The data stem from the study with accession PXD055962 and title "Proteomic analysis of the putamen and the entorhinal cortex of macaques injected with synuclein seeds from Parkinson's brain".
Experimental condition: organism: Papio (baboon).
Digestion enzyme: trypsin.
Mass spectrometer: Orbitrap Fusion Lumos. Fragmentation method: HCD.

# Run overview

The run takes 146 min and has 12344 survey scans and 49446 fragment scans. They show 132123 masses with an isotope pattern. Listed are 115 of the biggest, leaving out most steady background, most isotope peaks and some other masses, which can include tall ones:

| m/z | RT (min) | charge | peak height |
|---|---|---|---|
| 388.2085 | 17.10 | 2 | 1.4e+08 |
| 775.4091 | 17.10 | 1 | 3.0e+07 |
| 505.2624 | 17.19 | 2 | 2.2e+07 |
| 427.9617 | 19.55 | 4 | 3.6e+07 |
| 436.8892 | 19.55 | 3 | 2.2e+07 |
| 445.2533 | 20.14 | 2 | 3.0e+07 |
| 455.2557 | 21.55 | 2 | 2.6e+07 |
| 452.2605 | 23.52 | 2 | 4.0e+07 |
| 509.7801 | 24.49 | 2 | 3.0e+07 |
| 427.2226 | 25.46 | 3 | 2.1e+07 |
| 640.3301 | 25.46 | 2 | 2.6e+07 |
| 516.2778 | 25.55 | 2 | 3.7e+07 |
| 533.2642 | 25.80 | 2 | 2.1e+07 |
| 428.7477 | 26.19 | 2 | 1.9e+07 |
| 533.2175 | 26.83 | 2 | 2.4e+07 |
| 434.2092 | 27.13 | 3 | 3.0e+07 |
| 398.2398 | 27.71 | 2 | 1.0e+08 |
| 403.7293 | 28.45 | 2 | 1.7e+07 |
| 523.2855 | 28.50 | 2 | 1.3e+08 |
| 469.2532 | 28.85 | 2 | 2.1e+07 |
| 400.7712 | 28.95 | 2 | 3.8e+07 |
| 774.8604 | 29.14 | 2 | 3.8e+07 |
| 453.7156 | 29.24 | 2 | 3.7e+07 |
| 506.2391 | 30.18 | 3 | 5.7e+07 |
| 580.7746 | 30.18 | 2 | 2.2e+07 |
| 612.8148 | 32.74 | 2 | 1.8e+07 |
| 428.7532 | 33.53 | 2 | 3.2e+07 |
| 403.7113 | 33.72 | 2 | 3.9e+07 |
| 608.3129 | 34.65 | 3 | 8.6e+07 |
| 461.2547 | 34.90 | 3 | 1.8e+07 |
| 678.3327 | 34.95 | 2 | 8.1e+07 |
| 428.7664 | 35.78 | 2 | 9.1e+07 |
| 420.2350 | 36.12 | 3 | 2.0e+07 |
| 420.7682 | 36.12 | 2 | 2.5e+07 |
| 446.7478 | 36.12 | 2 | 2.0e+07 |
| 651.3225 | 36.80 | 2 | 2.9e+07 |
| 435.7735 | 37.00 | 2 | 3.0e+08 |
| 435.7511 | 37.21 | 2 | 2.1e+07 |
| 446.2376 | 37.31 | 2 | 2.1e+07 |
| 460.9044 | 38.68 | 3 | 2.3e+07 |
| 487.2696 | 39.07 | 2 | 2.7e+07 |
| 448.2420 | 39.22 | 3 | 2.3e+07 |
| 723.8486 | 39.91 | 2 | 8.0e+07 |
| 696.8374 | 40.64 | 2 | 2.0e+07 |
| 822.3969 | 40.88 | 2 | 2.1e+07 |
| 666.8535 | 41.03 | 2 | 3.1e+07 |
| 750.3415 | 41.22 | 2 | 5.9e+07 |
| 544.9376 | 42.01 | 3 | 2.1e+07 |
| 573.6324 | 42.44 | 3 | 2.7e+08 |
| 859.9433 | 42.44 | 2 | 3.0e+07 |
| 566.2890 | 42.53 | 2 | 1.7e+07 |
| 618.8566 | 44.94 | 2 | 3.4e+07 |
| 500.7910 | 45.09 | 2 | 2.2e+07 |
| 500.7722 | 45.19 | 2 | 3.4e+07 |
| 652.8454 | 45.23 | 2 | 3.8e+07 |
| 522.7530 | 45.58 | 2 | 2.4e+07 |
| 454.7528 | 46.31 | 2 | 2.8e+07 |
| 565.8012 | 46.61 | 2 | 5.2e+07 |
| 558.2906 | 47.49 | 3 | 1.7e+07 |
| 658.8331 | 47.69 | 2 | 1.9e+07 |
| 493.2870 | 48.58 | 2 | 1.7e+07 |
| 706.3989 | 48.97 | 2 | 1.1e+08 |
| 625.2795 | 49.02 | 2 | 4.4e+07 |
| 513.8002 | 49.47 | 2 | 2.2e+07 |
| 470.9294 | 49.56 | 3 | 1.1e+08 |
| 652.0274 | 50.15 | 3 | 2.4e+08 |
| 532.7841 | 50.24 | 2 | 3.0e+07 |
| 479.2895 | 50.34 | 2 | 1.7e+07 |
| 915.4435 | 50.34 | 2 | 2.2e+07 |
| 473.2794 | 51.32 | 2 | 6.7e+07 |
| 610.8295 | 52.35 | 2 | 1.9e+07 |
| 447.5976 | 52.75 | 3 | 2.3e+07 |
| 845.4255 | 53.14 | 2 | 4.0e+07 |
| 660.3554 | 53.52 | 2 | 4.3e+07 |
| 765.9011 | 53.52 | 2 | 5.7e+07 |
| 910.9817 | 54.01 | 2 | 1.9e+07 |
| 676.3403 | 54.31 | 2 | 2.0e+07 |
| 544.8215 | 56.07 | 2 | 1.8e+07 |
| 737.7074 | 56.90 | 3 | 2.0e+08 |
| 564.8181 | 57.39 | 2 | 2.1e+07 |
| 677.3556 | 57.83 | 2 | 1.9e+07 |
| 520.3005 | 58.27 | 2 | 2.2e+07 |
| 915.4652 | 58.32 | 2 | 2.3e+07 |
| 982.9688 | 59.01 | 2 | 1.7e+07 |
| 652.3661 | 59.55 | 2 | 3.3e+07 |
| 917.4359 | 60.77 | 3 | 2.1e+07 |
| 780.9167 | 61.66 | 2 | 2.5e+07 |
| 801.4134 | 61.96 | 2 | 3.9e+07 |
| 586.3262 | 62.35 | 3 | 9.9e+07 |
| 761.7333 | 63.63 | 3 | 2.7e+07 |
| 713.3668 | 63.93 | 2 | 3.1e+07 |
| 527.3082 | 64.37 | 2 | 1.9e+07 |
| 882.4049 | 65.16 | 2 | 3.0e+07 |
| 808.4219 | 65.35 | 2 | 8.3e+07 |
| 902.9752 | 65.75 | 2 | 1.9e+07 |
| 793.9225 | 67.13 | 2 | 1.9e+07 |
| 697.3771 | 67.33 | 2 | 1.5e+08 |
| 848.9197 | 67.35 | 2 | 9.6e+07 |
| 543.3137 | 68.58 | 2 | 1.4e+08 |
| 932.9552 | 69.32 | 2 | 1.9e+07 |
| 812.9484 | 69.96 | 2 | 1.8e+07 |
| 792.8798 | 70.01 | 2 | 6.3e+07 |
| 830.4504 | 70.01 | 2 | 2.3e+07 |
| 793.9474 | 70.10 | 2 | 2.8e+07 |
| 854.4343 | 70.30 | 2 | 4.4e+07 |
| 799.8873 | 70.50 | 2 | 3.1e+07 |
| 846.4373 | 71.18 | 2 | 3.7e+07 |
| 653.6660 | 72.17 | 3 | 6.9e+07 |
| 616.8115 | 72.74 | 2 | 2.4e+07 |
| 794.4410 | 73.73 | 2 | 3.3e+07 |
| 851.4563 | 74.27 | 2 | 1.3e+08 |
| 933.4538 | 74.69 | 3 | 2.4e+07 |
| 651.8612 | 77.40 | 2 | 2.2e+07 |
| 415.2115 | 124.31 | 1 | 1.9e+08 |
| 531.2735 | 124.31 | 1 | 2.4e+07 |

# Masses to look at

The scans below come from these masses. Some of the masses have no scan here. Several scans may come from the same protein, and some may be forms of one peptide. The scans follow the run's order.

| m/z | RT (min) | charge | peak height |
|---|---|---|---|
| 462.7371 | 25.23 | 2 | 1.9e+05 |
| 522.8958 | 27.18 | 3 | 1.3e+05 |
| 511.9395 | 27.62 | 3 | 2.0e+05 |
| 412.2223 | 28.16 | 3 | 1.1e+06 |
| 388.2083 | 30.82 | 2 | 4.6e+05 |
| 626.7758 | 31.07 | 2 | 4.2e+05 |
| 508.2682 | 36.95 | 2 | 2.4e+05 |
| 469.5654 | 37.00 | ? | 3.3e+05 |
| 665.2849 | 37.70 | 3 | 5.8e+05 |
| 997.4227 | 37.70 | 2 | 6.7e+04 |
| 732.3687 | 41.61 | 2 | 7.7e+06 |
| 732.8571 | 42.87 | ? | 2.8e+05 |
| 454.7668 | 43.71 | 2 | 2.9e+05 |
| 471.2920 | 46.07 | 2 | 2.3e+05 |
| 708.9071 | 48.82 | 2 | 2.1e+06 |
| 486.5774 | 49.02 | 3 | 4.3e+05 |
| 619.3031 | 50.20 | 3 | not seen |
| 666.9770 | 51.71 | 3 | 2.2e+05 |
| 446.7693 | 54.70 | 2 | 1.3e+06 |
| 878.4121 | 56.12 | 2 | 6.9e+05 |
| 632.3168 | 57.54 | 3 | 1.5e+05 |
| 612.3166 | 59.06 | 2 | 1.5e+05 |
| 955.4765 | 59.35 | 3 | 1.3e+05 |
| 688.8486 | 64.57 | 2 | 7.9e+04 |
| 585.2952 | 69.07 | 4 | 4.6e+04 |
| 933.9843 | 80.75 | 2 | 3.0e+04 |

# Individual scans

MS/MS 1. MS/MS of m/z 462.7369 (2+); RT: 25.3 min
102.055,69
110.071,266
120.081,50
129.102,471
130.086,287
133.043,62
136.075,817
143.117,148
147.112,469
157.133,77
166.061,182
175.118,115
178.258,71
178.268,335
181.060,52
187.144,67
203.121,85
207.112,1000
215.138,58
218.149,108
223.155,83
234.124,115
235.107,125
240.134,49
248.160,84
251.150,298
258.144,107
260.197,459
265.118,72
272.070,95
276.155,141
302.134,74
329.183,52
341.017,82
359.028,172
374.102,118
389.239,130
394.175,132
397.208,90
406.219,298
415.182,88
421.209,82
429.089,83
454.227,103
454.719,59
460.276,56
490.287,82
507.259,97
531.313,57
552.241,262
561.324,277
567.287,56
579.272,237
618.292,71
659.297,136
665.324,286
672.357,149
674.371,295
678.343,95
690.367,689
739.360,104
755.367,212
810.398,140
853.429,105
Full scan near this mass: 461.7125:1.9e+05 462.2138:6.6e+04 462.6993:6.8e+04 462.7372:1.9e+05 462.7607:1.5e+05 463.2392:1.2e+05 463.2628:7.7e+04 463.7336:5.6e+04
Peptide candidates:
#1 AYEATLEK (prob. 99%)
From: Albumin (ALB, A0A096MVE5, Papio anubis)
Identified fragments:
- y(1), 147.112
- y(2), 276.155
- y(3), 389.239
- y(4), 490.287
- y(5), 561.324
- y(6), 690.367
- y(7), 853.429
- b(2), 235.107
- y(1)-H2O, 129.102
- y(1)-NH3, 130.086
- y(2)-H2O, 258.144
- y(6)-H2O, 672.357
- a(2), 207.112
- prec-NH3++, 454.227
- internal-EAT, 302.134
- imm. E, 102.055
- imm. Y, 136.075

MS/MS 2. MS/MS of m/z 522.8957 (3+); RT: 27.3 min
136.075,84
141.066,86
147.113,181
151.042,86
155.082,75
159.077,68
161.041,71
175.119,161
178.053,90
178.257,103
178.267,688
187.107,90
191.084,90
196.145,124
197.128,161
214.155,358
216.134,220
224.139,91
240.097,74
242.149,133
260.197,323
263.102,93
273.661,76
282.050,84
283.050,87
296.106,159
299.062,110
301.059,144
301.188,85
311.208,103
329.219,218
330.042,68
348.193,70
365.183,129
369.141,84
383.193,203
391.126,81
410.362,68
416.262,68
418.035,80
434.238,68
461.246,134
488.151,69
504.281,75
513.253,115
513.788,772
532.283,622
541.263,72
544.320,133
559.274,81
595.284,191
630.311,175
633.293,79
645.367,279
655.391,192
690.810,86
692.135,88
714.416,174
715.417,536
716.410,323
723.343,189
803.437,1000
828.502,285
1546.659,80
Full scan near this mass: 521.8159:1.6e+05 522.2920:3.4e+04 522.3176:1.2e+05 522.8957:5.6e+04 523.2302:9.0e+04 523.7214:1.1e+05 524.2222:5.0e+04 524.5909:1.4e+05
Peptide candidates:
#1 ADDKEAC[Carbamidomethyl]FAEEGPK (prob. 90%)
From: Albumin (ALB, A0A096MVE5, Papio anubis)
Identified fragments:
- y(1), 147.113
- y(3), 301.188
- y(5), 559.274
- y(6), 630.311
- y(11)++, 633.293
- y(12)++, 690.810
- y(5)-H2O, 541.263
- a(2), 159.077

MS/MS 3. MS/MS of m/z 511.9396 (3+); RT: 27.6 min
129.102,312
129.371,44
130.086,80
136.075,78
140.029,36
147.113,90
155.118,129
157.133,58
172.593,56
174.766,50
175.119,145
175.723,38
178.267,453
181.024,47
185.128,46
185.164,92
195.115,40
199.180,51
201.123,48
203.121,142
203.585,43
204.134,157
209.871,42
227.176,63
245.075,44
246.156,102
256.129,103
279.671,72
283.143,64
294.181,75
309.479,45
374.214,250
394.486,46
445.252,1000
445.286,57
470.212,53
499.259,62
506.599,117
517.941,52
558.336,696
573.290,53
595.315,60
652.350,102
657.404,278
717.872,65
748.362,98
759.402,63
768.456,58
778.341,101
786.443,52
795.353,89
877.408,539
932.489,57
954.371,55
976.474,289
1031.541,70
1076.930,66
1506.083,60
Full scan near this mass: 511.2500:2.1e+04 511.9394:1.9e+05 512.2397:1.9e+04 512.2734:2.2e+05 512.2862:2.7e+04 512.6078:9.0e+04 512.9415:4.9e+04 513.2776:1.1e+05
Peptide candidates:
#1 VMSK[Carbamidomethyl]SSAEVIAQAR (prob. 70%)
From: Dihydropyrimidinase-related protein 2 (DPYSL2, A0A096NZ33, Papio anubis), if the peptide is right
Identified fragments:
- y(1), 175.119
- y(2), 246.156
- y(3), 374.214
- y(4), 445.252
- y(5), 558.336
- y(5)++, 279.671
- y(6), 657.404
- y(7), 786.443
- y(10), 1031.541
- y(12)++, 652.350
- y(13)++, 717.872
- b(7), 748.362
- b(8), 877.408
- b(9), 976.474
- a(2), 203.121
- internal-IA-CO, 157.133
- internal-IA, 185.128

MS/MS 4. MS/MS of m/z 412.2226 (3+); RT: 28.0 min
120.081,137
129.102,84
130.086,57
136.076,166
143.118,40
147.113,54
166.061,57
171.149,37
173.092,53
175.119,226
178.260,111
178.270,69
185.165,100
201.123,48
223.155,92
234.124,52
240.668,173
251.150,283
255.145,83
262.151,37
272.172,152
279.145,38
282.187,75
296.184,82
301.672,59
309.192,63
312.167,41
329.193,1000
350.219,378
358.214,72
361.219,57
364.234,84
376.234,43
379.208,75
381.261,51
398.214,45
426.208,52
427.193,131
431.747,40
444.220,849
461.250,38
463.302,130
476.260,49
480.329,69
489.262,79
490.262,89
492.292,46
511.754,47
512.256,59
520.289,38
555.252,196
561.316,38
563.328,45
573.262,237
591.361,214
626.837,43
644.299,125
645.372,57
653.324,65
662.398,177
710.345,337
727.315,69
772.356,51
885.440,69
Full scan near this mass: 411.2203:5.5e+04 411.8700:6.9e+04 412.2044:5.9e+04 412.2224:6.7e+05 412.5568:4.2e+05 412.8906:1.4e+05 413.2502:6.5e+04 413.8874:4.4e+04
Peptide candidates:
#1 VIHLQAEN[Deamidated]GPR (prob. 99%)
From: Hyaluronan and proteoglycan link protein 1 (HAPLN1, A0A096N6E3, Papio anubis)
Identified fragments:
- y(1), 175.119
- y(2), 272.172
- y(3), 329.193
- y(4), 444.220
- y(5), 573.262
- y(6), 644.299
- y(7), 772.356
- y(8), 885.440
- y(9)++, 511.754
- b(3), 350.219
- b(4), 463.302
- b(5), 591.361
- b(5)++, 296.184
- b(6), 662.398
- y(2)-NH3, 255.145
- y(3)-NH3, 312.167
- y(4)-H2O, 426.208
- y(4)-NH3, 427.193
- y(5)-H2O, 555.252
- b(6)-NH3, 645.372
- a(2), 185.165
- internal-IH-CO, 223.155
- internal-IH, 251.150
- internal-IHL, 364.234
- internal-HLQ, 379.208
- internal-IHLQ, 492.292
- y(9)++ isotope, 512.256

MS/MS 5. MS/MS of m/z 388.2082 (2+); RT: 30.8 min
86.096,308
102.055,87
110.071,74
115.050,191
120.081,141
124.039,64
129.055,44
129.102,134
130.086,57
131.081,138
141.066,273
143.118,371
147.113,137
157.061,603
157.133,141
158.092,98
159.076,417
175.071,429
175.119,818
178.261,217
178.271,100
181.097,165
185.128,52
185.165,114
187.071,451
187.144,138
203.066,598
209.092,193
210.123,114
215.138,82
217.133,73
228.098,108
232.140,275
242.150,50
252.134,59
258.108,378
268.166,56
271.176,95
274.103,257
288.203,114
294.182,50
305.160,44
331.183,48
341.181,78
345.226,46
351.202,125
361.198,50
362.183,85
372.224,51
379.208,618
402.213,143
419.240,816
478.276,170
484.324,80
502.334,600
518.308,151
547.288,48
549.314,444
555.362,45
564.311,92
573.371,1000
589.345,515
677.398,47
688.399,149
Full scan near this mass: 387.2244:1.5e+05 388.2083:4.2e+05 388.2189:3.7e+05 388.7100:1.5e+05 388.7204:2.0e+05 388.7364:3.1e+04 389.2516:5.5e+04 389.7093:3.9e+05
Peptide candidates:
#1 GEAVPFR (prob. 95%)
From: Calcium-transporting ATPase (ATP2B4, A0A096MSR2, Papio anubis)
Identified fragments:
- y(1), 175.119
- y(3), 419.240
- y(4), 518.308
- y(5), 589.345
- b(2), 187.071
- b(3), 258.108
- y(1)-NH3, 158.092
- y(2)-NH3, 305.160
- y(3)-NH3, 402.213
- a(2), 159.076
- internal-AVP, 268.166
- imm. E, 102.055
- imm. F, 120.081

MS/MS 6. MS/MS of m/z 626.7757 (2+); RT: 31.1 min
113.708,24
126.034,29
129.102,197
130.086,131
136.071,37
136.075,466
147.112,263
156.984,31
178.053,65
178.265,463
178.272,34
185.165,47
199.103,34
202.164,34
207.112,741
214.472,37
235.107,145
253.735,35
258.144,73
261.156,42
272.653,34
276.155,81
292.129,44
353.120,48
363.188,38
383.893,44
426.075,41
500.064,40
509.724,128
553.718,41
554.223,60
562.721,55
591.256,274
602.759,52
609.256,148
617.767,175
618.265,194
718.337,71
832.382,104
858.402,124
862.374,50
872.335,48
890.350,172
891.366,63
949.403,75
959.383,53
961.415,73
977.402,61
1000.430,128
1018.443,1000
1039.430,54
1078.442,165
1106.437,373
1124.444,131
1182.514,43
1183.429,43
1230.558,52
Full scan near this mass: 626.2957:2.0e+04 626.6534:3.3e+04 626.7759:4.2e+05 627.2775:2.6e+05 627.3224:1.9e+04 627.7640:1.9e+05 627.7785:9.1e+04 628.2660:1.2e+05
Peptide candidates: unknown

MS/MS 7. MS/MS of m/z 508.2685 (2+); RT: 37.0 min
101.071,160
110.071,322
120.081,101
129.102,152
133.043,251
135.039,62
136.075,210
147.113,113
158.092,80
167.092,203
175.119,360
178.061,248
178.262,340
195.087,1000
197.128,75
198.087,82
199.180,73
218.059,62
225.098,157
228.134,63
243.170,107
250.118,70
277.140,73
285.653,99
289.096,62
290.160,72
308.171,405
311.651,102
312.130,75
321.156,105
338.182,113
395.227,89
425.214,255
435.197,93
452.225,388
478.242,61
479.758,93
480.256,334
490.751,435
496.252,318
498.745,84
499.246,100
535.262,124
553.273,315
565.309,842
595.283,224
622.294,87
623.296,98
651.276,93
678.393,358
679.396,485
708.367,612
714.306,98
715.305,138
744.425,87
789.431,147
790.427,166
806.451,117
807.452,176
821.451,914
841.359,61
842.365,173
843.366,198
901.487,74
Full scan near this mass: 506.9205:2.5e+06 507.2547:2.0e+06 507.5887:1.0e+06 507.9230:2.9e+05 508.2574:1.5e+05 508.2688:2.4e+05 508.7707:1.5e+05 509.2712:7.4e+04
Peptide candidates:
#1 GHLLDSFAR (prob. 99%)
From: X-prolyl aminopeptidase 1 (XPNPEP1, A0A2I3MH71, Papio anubis)
Identified fragments:
- y(1), 175.119
- y(4), 480.256
- y(5), 595.283
- y(6), 708.367
- y(7), 821.451
- y(8)++, 479.758
- b(2), 195.087
- b(3), 308.171
- y(1)-NH3, 158.092
- b(3)-H2O, 290.160
- a(2), 167.092
- imm. H, 110.071
- imm. F, 120.081
Looks chimeric with: HSSLAGC[Carbamidomethyl]QIINYR, charge 3, m/z 506.92; its peaks: b(2) 225.098, b(3) 312.130, y(2) 338.182, b(4) 425.214, y(3) 452.225, b(5) 496.252, b(6) 553.273, y(4) 565.309, y(5) 678.393, y(6) 806.451, b(8) 841.359

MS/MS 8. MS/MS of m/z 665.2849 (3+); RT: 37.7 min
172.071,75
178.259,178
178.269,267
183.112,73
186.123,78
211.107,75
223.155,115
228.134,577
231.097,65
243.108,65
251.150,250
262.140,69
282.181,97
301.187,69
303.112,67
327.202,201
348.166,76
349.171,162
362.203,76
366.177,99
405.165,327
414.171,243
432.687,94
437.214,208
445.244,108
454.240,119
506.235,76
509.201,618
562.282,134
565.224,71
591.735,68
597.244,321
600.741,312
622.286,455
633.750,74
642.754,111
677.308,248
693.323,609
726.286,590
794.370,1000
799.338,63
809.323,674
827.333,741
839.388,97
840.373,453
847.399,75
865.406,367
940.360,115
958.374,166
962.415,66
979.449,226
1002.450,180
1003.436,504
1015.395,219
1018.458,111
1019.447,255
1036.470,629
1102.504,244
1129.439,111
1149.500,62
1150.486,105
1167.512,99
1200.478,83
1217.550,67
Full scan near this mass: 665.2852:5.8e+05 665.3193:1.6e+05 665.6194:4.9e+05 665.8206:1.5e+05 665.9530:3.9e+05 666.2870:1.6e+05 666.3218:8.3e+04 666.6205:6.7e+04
Peptide candidates:
#1 HLDAC[Carbamidomethyl]ETMGNATAIC[Carbamidomethyl]SDK (prob. 99%)
From: Calcium-transporting ATPase (ATP2B4, A0A096MSR2, Papio anubis)
Identified fragments:
- y(2), 262.140
- y(3), 349.171
- y(4), 509.201
- y(5), 622.286
- y(6), 693.323
- y(7), 794.370
- y(8), 865.406
- y(9), 979.449
- y(10), 1036.470
- y(11), 1167.512
- b(2), 251.150
- b(3), 366.177
- b(4), 437.214
- b(5), 597.244
- b(6), 726.286
- b(7), 827.333
- b(7)++, 414.171
- b(8), 958.374
- b(9), 1015.395
- b(10), 1129.439
- b(10)++, 565.224
- b(11), 1200.478
- b(11)++, 600.741
- y(8)-H2O, 847.399
- y(9)-NH3, 962.415
- y(10)-H2O, 1018.458
- y(10)-NH3, 1019.447
- y(11)-H2O, 1149.500
- y(11)-NH3, 1150.486
- b(3)-H2O, 348.166
- b(7)-H2O, 809.323
- b(7)-H2O++, 405.165
- b(8)-H2O, 940.360
- b(11)-H2O++, 591.735
- b(12)-NH3++, 642.754
- a(2), 223.155
- a(7), 799.338
- internal-GN, 172.071
- internal-ET, 231.097
- internal-GNA, 243.108
- internal-MGN, 303.112

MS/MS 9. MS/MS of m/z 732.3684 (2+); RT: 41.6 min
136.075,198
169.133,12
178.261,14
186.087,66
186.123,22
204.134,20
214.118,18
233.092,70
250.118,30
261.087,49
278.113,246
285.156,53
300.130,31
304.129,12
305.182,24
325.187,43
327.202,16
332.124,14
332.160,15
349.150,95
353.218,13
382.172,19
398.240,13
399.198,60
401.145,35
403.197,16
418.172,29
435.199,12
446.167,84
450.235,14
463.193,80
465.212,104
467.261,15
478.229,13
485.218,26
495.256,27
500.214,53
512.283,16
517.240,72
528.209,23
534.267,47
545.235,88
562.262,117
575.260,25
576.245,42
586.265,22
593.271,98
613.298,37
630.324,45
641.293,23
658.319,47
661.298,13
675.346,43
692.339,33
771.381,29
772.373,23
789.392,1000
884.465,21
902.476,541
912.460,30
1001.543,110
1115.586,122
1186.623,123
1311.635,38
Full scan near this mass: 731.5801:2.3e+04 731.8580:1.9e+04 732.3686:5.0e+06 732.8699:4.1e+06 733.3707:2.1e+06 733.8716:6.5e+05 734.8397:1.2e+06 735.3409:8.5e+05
Peptide candidates:
#1 YNANVLPVQC[Carbamidomethyl]TGK (prob. 99%)
From: Sodium/potassium-transporting ATPase subunit beta (ATP1B1, A0A096MRZ6, Papio anubis)
Identified fragments:
- y(2), 204.134
- y(3), 305.182
- y(4), 465.212
- y(5), 593.271
- y(6), 692.339
- y(7), 789.392
- y(8), 902.476
- y(9), 1001.543
- y(10), 1115.586
- y(11), 1186.623
- b(2), 278.113
- b(3), 349.150
- b(4), 463.193
- b(5), 562.262
- b(6), 675.346
- y(2)-H2O, 186.123
- y(5)-H2O, 575.260
- y(5)-NH3, 576.245
- y(7)-H2O, 771.381
- y(8)-H2O, 884.465
- b(2)-NH3, 261.087
- b(3)-NH3, 332.124
- b(4)-NH3, 446.167
- b(5)-NH3, 545.235
- b(6)-NH3, 658.319
- a(2), 250.118
- a(4), 435.199
- a(5), 534.267
- internal-NA, 186.087
- internal-NV, 214.118
- internal-ANV, 285.156
- internal-NAN, 300.130
- internal-PVQ, 325.187
- internal-NVL, 327.202
- internal-ANVL, 398.240
- internal-NANV, 399.198
- internal-PVQC[Carbamidomethyl], 485.218
- internal-PVQC[Carbamidomethyl]T, 586.265
- imm. Y, 136.075

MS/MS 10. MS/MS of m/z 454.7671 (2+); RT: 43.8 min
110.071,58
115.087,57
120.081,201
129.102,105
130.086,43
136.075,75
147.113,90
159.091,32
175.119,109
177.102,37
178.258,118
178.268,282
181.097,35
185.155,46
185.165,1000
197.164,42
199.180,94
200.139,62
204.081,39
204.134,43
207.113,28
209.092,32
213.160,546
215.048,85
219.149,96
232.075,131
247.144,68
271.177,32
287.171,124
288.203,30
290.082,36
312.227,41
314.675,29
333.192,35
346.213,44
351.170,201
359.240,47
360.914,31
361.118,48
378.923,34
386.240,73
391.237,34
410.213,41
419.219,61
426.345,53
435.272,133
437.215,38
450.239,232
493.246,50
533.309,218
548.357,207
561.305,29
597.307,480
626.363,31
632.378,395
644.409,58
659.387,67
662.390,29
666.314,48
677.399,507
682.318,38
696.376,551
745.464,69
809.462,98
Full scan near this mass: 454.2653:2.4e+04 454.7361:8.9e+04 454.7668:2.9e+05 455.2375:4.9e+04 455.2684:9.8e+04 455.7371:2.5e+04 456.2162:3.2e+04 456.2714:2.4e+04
Peptide candidates:
#1 VLVFVM[Oxidation]GK (prob. 99%)
From: Profilin (A0A8I5NQ39, Papio anubis)
Identified fragments:
- y(1), 147.113
- y(2), 204.134
- y(3), 351.170
- y(4), 450.239
- y(5), 597.307
- y(6), 696.376
- y(7), 809.462
- b(2), 213.160
- b(3), 312.227
- y(1)-H2O, 129.102
- y(1)-NH3, 130.086
- y(3)-CH4SO, 287.171
- y(4)-CH4SO, 386.240
- y(5)-CH4SO, 533.309
- y(6)-CH4SO, 632.378
- y(7)-CH4SO, 745.464
- a(2), 185.165
- internal-VF-CO, 219.149
- internal-VF, 247.144
- internal-VFV, 346.213
- internal-VFVM[Oxidation], 493.246
- imm. F, 120.081

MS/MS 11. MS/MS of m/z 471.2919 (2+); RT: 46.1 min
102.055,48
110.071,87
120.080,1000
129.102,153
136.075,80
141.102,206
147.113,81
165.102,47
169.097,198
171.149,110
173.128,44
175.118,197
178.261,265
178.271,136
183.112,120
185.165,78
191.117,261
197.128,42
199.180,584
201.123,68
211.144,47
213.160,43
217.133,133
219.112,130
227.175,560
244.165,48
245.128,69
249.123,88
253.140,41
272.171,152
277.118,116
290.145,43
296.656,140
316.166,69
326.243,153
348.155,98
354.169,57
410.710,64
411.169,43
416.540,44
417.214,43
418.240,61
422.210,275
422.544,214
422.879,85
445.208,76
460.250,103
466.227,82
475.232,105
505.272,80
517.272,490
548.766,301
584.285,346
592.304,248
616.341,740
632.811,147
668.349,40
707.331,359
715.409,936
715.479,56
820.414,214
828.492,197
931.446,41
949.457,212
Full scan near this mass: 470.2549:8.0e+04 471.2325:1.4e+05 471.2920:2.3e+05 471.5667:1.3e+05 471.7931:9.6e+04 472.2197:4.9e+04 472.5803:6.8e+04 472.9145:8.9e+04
Peptide candidates:
#1 ILVVGGIDR (prob. 99%)
From: Lysine--tRNA ligase (KARS1, A0A096NUI5, Papio anubis)
Identified fragments:
- y(1), 175.118
- y(2), 290.145
- y(4), 460.250
- y(5), 517.272
- y(6), 616.341
- y(7), 715.409
- y(8), 828.492
- b(2), 227.175
- b(3), 326.243
- a(2), 199.180
Looks chimeric with: FPAFELDSSKRD, charge 3, m/z 471.23; its peaks: b(2) 245.128, b(3) 316.166, y(3) 418.240, y(4) 505.272, y(5) 592.304, y(6) 707.331, y(7) 820.414, y(8) 949.457

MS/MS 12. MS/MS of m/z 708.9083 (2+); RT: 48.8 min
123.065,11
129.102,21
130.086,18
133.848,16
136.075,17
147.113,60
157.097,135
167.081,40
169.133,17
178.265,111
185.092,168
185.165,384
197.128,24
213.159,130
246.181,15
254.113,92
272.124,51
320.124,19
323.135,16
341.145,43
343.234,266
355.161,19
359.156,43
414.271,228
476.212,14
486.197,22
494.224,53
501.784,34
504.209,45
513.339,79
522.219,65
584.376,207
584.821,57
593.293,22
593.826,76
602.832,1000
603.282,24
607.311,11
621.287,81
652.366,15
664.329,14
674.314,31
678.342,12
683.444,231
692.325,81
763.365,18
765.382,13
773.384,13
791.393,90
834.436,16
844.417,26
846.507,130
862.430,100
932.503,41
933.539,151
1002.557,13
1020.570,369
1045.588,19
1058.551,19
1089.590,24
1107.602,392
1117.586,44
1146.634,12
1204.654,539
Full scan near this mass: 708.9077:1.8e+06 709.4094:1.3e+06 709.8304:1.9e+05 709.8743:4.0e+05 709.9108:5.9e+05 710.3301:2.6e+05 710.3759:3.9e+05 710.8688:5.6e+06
Peptide candidates:
#1 LVPSSSYVAVAPVK (prob. 99%)
From: Calcium-transporting ATPase (ATP2B4, A0A096MSR2, Papio anubis)
Identified fragments:
- y(1), 147.113
- y(2), 246.181
- y(3), 343.234
- y(4), 414.271
- y(5), 513.339
- y(6), 584.376
- y(7), 683.444
- y(8), 846.507
- y(9), 933.539
- y(10), 1020.570
- y(11), 1107.602
- y(12), 1204.654
- y(12)++, 602.832
- y(13)++, 652.366
- b(2), 213.159
- y(1)-H2O, 129.102
- y(1)-NH3, 130.086
- y(10)-H2O, 1002.557
- y(10)-H2O++, 501.784
- y(11)-H2O, 1089.590
- y(12)-H2O++, 593.826
- a(2), 185.165
- internal-PS-CO, 157.097
- internal-PS-H2O, 167.081
- internal-VP-CO, 169.133
- internal-PS, 185.092
- internal-VP, 197.128
- internal-PSSS, 359.156
- internal-PSSSY, 522.219
- internal-PSSSYV, 621.287
- imm. Y, 136.075
Looks chimeric with: GDVTITNDGATILK, charge 2, m/z 709.38; its peaks: b(3) 272.124, y(9) 932.503, y(10) 1045.588, y(11) 1146.634

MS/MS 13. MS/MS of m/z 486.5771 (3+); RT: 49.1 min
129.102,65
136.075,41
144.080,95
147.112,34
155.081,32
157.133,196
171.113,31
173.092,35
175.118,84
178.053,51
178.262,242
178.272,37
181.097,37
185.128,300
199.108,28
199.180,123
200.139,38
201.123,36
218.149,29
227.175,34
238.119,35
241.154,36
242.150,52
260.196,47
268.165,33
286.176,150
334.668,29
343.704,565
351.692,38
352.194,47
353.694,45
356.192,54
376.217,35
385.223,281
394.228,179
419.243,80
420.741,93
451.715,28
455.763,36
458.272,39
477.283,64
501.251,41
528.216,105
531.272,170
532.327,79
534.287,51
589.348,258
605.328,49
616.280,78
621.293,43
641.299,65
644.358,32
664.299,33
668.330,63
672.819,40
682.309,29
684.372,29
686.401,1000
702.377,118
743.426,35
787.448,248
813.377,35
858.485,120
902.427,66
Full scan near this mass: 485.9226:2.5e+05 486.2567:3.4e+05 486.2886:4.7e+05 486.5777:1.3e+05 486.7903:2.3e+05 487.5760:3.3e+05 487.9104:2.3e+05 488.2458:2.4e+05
Peptide candidates:
#1 LLDDVSFHPC[Carbamidomethyl]VR (prob. 90%)
From: AP-3 complex subunit mu-2 (AP3M2, A0A096N1P7, Papio anubis)
Identified fragments:
- y(1), 175.118
- y(4), 531.272
- y(5), 668.330
- y(5)++, 334.668
- y(7), 902.427
- y(7)++, 451.715
- y(8)++, 501.251
- y(10)++, 616.280
- y(11)++, 672.819
- b(2), 227.175
- a(2), 199.180

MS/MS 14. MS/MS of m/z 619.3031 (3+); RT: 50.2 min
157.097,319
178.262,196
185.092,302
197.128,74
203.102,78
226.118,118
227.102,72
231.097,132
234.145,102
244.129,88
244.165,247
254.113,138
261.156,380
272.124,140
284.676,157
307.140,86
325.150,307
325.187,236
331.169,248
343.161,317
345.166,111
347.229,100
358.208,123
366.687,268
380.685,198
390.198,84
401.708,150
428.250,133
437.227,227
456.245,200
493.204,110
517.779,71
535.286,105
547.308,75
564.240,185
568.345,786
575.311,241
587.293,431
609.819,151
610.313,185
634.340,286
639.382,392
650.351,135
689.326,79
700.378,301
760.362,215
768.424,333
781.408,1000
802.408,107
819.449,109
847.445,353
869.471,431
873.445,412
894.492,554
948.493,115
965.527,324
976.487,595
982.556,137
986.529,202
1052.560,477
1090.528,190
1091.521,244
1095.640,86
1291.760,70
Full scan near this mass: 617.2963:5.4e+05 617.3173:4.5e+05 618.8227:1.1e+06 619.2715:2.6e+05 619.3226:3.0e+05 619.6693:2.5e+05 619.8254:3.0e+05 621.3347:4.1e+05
Peptide candidates: not identified

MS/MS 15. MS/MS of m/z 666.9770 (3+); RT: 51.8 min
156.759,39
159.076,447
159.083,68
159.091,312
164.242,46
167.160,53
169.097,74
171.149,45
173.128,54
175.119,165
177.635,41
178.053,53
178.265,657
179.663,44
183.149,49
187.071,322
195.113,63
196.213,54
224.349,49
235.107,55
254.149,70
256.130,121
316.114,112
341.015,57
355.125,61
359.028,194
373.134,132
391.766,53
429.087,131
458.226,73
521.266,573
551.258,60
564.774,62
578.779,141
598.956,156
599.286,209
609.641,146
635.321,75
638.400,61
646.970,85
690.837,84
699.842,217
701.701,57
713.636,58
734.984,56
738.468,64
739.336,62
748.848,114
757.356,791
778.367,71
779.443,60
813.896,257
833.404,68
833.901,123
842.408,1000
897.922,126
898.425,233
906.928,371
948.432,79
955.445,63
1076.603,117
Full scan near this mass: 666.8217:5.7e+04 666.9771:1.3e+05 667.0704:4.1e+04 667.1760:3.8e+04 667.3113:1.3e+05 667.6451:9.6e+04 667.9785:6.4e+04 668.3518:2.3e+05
Peptide candidates:
#1 DAEGLDEIDHAEMELRR (prob. 99%)
From: Calcium-transporting ATPase (ATP2B4, A0A096MSR2, Papio anubis)
Identified fragments:
- y(1), 175.119
- y(8)++, 521.266
- y(9)++, 578.779
- y(10)++, 635.321
- y(11)++, 699.842
- y(12)++, 757.356
- y(13)++, 813.896
- y(14)++, 842.408
- y(15)++, 906.928
- b(2), 187.071
- b(3), 316.114
- b(4), 373.134
- y(11)-H2O++, 690.837
- y(12)-NH3++, 748.848
- y(14)-H2O++, 833.404
- y(14)-NH3++, 833.901
- y(15)-H2O++, 897.922
- y(15)-NH3++, 898.425
- b(4)-H2O, 355.125
- a(2), 159.076

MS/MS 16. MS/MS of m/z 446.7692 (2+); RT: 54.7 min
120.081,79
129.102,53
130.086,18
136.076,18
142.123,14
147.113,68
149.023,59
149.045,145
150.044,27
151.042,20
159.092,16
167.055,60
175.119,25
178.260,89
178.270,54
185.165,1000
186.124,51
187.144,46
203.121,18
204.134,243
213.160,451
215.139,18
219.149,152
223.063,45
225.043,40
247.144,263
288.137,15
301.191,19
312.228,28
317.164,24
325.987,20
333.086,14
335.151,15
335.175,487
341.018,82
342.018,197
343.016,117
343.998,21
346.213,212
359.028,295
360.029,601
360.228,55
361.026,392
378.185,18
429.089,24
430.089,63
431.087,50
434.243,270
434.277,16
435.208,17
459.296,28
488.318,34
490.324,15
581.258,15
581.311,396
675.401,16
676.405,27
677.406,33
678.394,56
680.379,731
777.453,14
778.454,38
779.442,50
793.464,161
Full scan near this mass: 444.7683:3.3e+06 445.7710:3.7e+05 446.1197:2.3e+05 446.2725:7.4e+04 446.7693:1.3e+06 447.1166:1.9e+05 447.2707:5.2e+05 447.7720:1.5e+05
Against scan 10, this peptide measures about 16.00 Da lighter. Shared peaks include that scan's b(2), b(3), y(1) and y(2). Moved by the same mass: scan 10's y(3) to 335.175, y(4) to 434.243, y(5) to 581.311, y(6) to 680.379, y(7) to 793.464.
Peptide candidates:
#1 VLVFVMGK (prob. 99%)
From: Profilin (A0A8I5NQ39, Papio anubis)
Identified fragments:
- y(1), 147.113
- y(2), 204.134
- y(3), 335.175
- y(4), 434.243
- y(5), 581.311
- y(6), 680.379
- y(7), 793.464
- b(2), 213.160
- b(3), 312.228
- b(4), 459.296
- y(1)-H2O, 129.102
- y(1)-NH3, 130.086
- y(2)-H2O, 186.124
- y(3)-H2O, 317.164
- a(2), 185.165
- internal-VF-CO, 219.149
- internal-VF, 247.144
- internal-VMG, 288.137
- internal-VFV, 346.213
- internal-LVF, 360.228
- internal-FVM, 378.185
- internal-FVMG, 435.208
- imm. F, 120.081

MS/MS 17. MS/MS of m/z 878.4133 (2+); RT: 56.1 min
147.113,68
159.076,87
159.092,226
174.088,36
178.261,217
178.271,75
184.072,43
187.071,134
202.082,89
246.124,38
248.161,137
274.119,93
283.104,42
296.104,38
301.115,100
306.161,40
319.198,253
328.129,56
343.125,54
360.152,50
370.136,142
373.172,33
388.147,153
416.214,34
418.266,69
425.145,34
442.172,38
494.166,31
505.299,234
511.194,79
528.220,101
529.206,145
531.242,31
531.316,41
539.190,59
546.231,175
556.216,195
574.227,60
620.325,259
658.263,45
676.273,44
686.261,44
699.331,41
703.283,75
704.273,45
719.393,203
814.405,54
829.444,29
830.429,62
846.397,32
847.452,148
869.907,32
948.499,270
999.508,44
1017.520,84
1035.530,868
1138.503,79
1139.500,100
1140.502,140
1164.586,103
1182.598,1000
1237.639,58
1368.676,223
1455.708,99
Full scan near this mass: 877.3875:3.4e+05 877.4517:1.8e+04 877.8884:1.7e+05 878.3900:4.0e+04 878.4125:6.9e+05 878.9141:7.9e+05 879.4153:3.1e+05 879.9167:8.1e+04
Peptide candidates:
#1 GENSWFSTQVDSVATK (prob. 99%)
From: Amino acid transporter heavy chain SLC3A2 (SLC3A2, A0A2I3N0V4, Papio anubis)
Identified fragments:
- y(1), 147.113
- y(2), 248.161
- y(3), 319.198
- y(4), 418.266
- y(5), 505.299
- y(6), 620.325
- y(7), 719.393
- y(8), 847.452
- y(9), 948.499
- y(10), 1035.530
- y(11), 1182.598
- y(12), 1368.676
- y(13), 1455.708
- b(2), 187.071
- b(3), 301.115
- b(4), 388.147
- b(5), 574.227
- y(8)-H2O, 829.444
- y(8)-NH3, 830.429
- y(10)-H2O, 1017.520
- y(11)-H2O, 1164.586
- b(3)-H2O, 283.104
- b(4)-H2O, 370.136
- b(5)-H2O, 556.216
- b(6)-H2O, 703.283
- b(6)-NH3, 704.273
- a(2), 159.076
- a(4), 360.152
- a(5), 546.231
- prec-NH3++, 869.907
- internal-NS-CO, 174.088
- internal-NS-H2O, 184.072
- internal-NS, 202.082
- internal-SW-CO, 246.124
- internal-SW, 274.119
- internal-DSVA, 373.172
- internal-STQV, 416.214
- imm. W, 159.092

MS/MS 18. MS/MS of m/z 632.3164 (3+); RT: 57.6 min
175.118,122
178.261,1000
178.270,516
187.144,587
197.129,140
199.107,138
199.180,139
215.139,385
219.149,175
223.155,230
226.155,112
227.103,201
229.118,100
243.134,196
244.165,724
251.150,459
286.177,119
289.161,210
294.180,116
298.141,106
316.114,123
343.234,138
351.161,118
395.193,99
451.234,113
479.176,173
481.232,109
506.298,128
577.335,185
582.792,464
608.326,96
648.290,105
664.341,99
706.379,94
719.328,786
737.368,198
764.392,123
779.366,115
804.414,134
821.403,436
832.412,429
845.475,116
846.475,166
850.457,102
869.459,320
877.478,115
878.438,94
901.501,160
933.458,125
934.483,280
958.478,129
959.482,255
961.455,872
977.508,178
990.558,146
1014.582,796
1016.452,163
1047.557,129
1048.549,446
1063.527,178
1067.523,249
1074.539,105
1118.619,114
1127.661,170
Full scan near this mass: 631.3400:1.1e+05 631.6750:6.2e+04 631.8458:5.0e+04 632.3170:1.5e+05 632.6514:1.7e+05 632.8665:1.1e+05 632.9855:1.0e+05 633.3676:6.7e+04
Peptide candidates:
#1 RPC[Carbamidomethyl]FSALELDEAYVPK (prob. 99%)
From: Albumin (ALB, A0A096MVE5, Papio anubis)
Identified fragments:
- y(2), 244.165
- y(3), 343.234
- y(4), 506.298
- y(5), 577.335
- y(6), 706.379
- y(7), 821.403
- y(8), 934.483
- y(9), 1063.527
- b(5), 648.290
- b(6), 719.328
- b(7), 832.412
- b(8), 961.455
- b(8)++, 481.232
- b(9), 1074.539
- y(2)-H2O, 226.155
- b(6)-H2O++, 351.161
- a(7), 804.414
- a(8), 933.458
- internal-DEA, 316.114
- internal-DEAY, 479.176
Looks chimeric with: HLLGVEDLLQK, charge 2, m/z 632.87; its peaks: b(2) 251.150, b(7) 764.392, b(8) 877.478, y(8) 901.501, b(9) 990.558, y(9) 1014.582, b(10) 1118.619, y(10) 1127.661

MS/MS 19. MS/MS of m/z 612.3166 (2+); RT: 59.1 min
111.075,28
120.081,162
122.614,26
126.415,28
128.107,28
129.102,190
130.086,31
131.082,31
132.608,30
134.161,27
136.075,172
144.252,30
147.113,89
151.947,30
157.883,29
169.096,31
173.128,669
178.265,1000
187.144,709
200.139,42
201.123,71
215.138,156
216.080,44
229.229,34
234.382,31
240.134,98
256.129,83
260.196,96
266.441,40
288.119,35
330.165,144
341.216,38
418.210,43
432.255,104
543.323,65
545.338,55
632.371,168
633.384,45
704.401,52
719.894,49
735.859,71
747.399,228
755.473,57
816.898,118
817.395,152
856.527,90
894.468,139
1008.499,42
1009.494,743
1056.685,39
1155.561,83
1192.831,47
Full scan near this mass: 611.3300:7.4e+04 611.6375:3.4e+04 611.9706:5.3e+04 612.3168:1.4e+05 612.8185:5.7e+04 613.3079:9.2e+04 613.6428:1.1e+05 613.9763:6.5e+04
Peptide candidates:
#1 TIDFDSLSVGR[Methyl] (prob. 85%)
From: Dihydropyrimidinase-related protein 2 (DPYSL2, A0A096NZ33, Papio anubis)
Identified fragments:
- y(4), 432.255
- y(5), 545.338
- y(6), 632.371
- y(7), 747.399
- y(8), 894.468
- y(9), 1009.494
- b(2), 215.138
- b(3), 330.165
- a(2), 187.144
- imm. F, 120.081

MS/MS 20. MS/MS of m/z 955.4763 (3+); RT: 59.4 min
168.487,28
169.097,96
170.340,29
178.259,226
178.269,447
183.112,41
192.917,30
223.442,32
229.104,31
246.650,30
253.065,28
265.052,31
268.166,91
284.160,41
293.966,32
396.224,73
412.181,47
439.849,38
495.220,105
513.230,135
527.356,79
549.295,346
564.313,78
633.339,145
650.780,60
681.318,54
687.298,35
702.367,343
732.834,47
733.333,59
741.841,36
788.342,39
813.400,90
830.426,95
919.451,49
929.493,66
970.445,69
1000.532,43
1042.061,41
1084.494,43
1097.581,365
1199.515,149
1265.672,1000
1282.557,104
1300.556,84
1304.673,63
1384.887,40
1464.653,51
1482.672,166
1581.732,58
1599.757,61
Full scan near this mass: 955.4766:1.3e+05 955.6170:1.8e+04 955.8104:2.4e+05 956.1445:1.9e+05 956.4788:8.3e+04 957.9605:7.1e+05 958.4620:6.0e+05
Peptide candidates:
#1 [Gln->pyro-Glu]-QKGDTPASSTAGDTLSVPAPAVQPEESLK (prob. 90%)
From: a variant or close relative of MICOS complex subunit MIC60 (IMMT, A0A096NZY1, Papio anubis)
Identified fragments:
- y(6), 702.367
- y(7), 830.426
- y(8), 929.493
- y(9), 1000.532
- y(10), 1097.581
- y(10)++, 549.295
- y(12), 1265.672
- y(12)++, 633.339
- b(4), 412.181
- b(5), 513.230
- b(7), 681.318
- b(12), 1084.494
- b(13), 1199.515
- b(14), 1300.556
- b(14)++, 650.780
- b(17), 1599.757
- y(7)-NH3, 813.400
- b(5)-H2O, 495.220
- b(14)-H2O, 1282.557
- b(16)-H2O, 1482.672
- b(16)-H2O++, 741.841
- b(17)-H2O, 1581.732
- internal-PA, 169.097
- internal-VPA, 268.166
- internal-SVP, 284.160
- internal-PAVQ, 396.224
- internal-PAPAVQ, 564.313

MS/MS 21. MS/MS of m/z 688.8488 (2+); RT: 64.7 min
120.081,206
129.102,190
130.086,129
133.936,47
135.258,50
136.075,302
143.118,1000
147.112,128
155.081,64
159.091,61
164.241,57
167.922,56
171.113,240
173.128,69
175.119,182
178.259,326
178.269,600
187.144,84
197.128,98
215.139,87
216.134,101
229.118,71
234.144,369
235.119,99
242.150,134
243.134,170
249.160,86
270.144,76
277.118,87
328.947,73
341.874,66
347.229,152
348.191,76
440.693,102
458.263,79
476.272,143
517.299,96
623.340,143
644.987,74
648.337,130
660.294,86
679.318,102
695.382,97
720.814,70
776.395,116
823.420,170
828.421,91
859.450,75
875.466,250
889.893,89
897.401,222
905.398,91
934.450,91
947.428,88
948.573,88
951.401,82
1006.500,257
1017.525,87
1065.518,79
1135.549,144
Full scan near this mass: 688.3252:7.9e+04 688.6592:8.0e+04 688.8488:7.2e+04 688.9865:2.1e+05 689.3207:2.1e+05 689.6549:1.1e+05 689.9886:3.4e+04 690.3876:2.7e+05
Peptide candidates:
#1 GALEMVQMAVEAK (prob. 99%)
From: Trafficking protein particle complex subunit (TRAPPC3, A0A096N7N5, Papio anubis)
Identified fragments:
- y(1), 147.112
- y(5), 517.299
- y(6), 648.337
- y(7), 776.395
- y(8), 875.466
- y(9), 1006.500
- y(10), 1135.549
- b(3), 242.150
- y(1)-H2O, 129.102
- y(1)-NH3, 130.086

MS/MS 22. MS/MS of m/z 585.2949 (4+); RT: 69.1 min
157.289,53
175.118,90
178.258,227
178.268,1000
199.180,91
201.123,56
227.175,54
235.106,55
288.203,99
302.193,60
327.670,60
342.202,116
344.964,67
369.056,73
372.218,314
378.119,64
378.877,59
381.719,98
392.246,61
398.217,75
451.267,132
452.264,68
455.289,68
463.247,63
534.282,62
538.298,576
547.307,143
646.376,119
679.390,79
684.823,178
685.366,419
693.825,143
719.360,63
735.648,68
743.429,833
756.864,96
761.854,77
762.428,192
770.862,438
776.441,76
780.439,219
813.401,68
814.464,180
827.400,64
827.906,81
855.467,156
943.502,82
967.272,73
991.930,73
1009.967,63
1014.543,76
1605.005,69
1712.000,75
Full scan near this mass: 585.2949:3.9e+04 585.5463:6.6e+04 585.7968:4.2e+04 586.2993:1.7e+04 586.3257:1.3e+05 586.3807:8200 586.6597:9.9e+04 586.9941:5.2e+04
Peptide candidates:
#1 SLLHGDFHTFSSGPGLFSYIR (prob. 90%)
From: Amino acid transporter heavy chain SLC3A2 (SLC3A2, A0A2I3N0V4, Papio anubis)
Identified fragments:
- y(1), 175.118
- y(2), 288.203
- y(4), 538.298
- y(5), 685.366
- y(7), 855.467
- b(2), 201.123
- b(4), 451.267
- b(13)++, 693.825
- b(15)++, 770.862
- b(16)++, 827.400
- y(6)-H2O, 780.439
- b(13)-H2O++, 684.823
- b(15)-H2O++, 761.854
- b(16)++ isotope, 827.906

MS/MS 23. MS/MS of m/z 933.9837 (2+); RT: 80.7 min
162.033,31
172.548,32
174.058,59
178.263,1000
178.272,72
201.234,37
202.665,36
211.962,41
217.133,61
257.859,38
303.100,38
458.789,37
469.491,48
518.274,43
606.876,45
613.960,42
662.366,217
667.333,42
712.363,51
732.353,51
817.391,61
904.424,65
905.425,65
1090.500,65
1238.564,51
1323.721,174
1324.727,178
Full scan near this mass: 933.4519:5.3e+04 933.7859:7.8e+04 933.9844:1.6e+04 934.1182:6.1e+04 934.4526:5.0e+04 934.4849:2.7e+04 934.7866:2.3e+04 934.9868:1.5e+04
Peptide candidates:
#1 [Acetyl]-MELQPPEASTAVVSIPR (prob. 60%)
From: Amino acid transporter heavy chain SLC3A2 (SLC3A2, A0A2I3N0V4, Papio anubis), if the peptide is right
Identified fragments:
- y(13), 1323.721
- y(13)++, 662.366
- b(1), 174.058
- b(2), 303.100
- y(13) isotope, 1324.727

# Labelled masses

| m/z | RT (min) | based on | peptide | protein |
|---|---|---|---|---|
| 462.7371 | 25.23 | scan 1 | AYEATLEK | ALB |
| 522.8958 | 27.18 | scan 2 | ADDKEAC[Carbamidomethyl]FAEEGPK | ALB |
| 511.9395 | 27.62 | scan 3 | VMSK[Carbamidomethyl]SSAEVIAQAR (uncertain) | DPYSL2, if the peptide is right |
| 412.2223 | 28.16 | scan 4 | VIHLQAEN[Deamidated]GPR | HAPLN1 |
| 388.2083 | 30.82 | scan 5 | GEAVPFR | ATP2B4 |
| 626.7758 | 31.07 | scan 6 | no label | - |
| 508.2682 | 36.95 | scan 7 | GHLLDSFAR | XPNPEP1 |
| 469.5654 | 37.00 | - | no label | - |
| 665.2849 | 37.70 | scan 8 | HLDAC[Carbamidomethyl]ETMGNATAIC[Carbamidomethyl]SDK | ATP2B4 |
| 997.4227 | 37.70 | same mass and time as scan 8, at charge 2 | HLDAC[Carbamidomethyl]ETMGNATAIC[Carbamidomethyl]SDK | ATP2B4 |
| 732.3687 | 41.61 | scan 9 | YNANVLPVQC[Carbamidomethyl]TGK | ATP1B1 |
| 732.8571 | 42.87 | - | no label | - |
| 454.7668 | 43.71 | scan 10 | VLVFVM[Oxidation]GK | Profilin (A0A8I5NQ39) |
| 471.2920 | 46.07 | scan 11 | ILVVGGIDR | KARS1 |
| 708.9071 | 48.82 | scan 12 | LVPSSSYVAVAPVK | ATP2B4 |
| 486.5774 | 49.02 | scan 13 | LLDDVSFHPC[Carbamidomethyl]VR | AP3M2 |
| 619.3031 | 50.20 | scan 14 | no label | - |
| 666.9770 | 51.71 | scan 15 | DAEGLDEIDHAEMELRR | ATP2B4 |
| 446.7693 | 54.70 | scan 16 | VLVFVMGK | Profilin (A0A8I5NQ39) |
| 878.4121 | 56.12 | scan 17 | GENSWFSTQVDSVATK | SLC3A2 |
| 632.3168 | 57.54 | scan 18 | RPC[Carbamidomethyl]FSALELDEAYVPK | ALB |
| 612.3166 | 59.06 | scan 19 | TIDFDSLSVGR[Methyl] | DPYSL2 |
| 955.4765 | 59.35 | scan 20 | [Gln->pyro-Glu]-QKGDTPASSTAGDTLSVPAPAVQPEESLK | a variant or close relative of IMMT |
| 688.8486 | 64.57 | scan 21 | GALEMVQMAVEAK | TRAPPC3 |
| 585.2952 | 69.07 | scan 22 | SLLHGDFHTFSSGPGLFSYIR | SLC3A2 |
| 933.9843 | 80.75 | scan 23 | [Acetyl]-MELQPPEASTAVVSIPR (uncertain) | SLC3A2, if the peptide is right |

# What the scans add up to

- Scans 1, 2 and 18: 3 peptides of Albumin (ALB, A0A096MVE5, Papio anubis). These scans cover residues 376-383, 509-524 and 585-598 of its 608 residues.
- Scans 5, 8, 12 and 15: 4 peptides of Calcium-transporting ATPase (ATP2B4, A0A096MSR2, Papio anubis). These scans cover residues 449-466, 609-615, 1072-1088 and 1133-1146 of its 1170 residues.
- Scans 17 and 22: 2 peptides of Amino acid transporter heavy chain SLC3A2 (SLC3A2, A0A2I3N0V4, Papio anubis). These scans cover residues 284-299 and 505-525 of its 600 residues. Scan 23 may belong here too.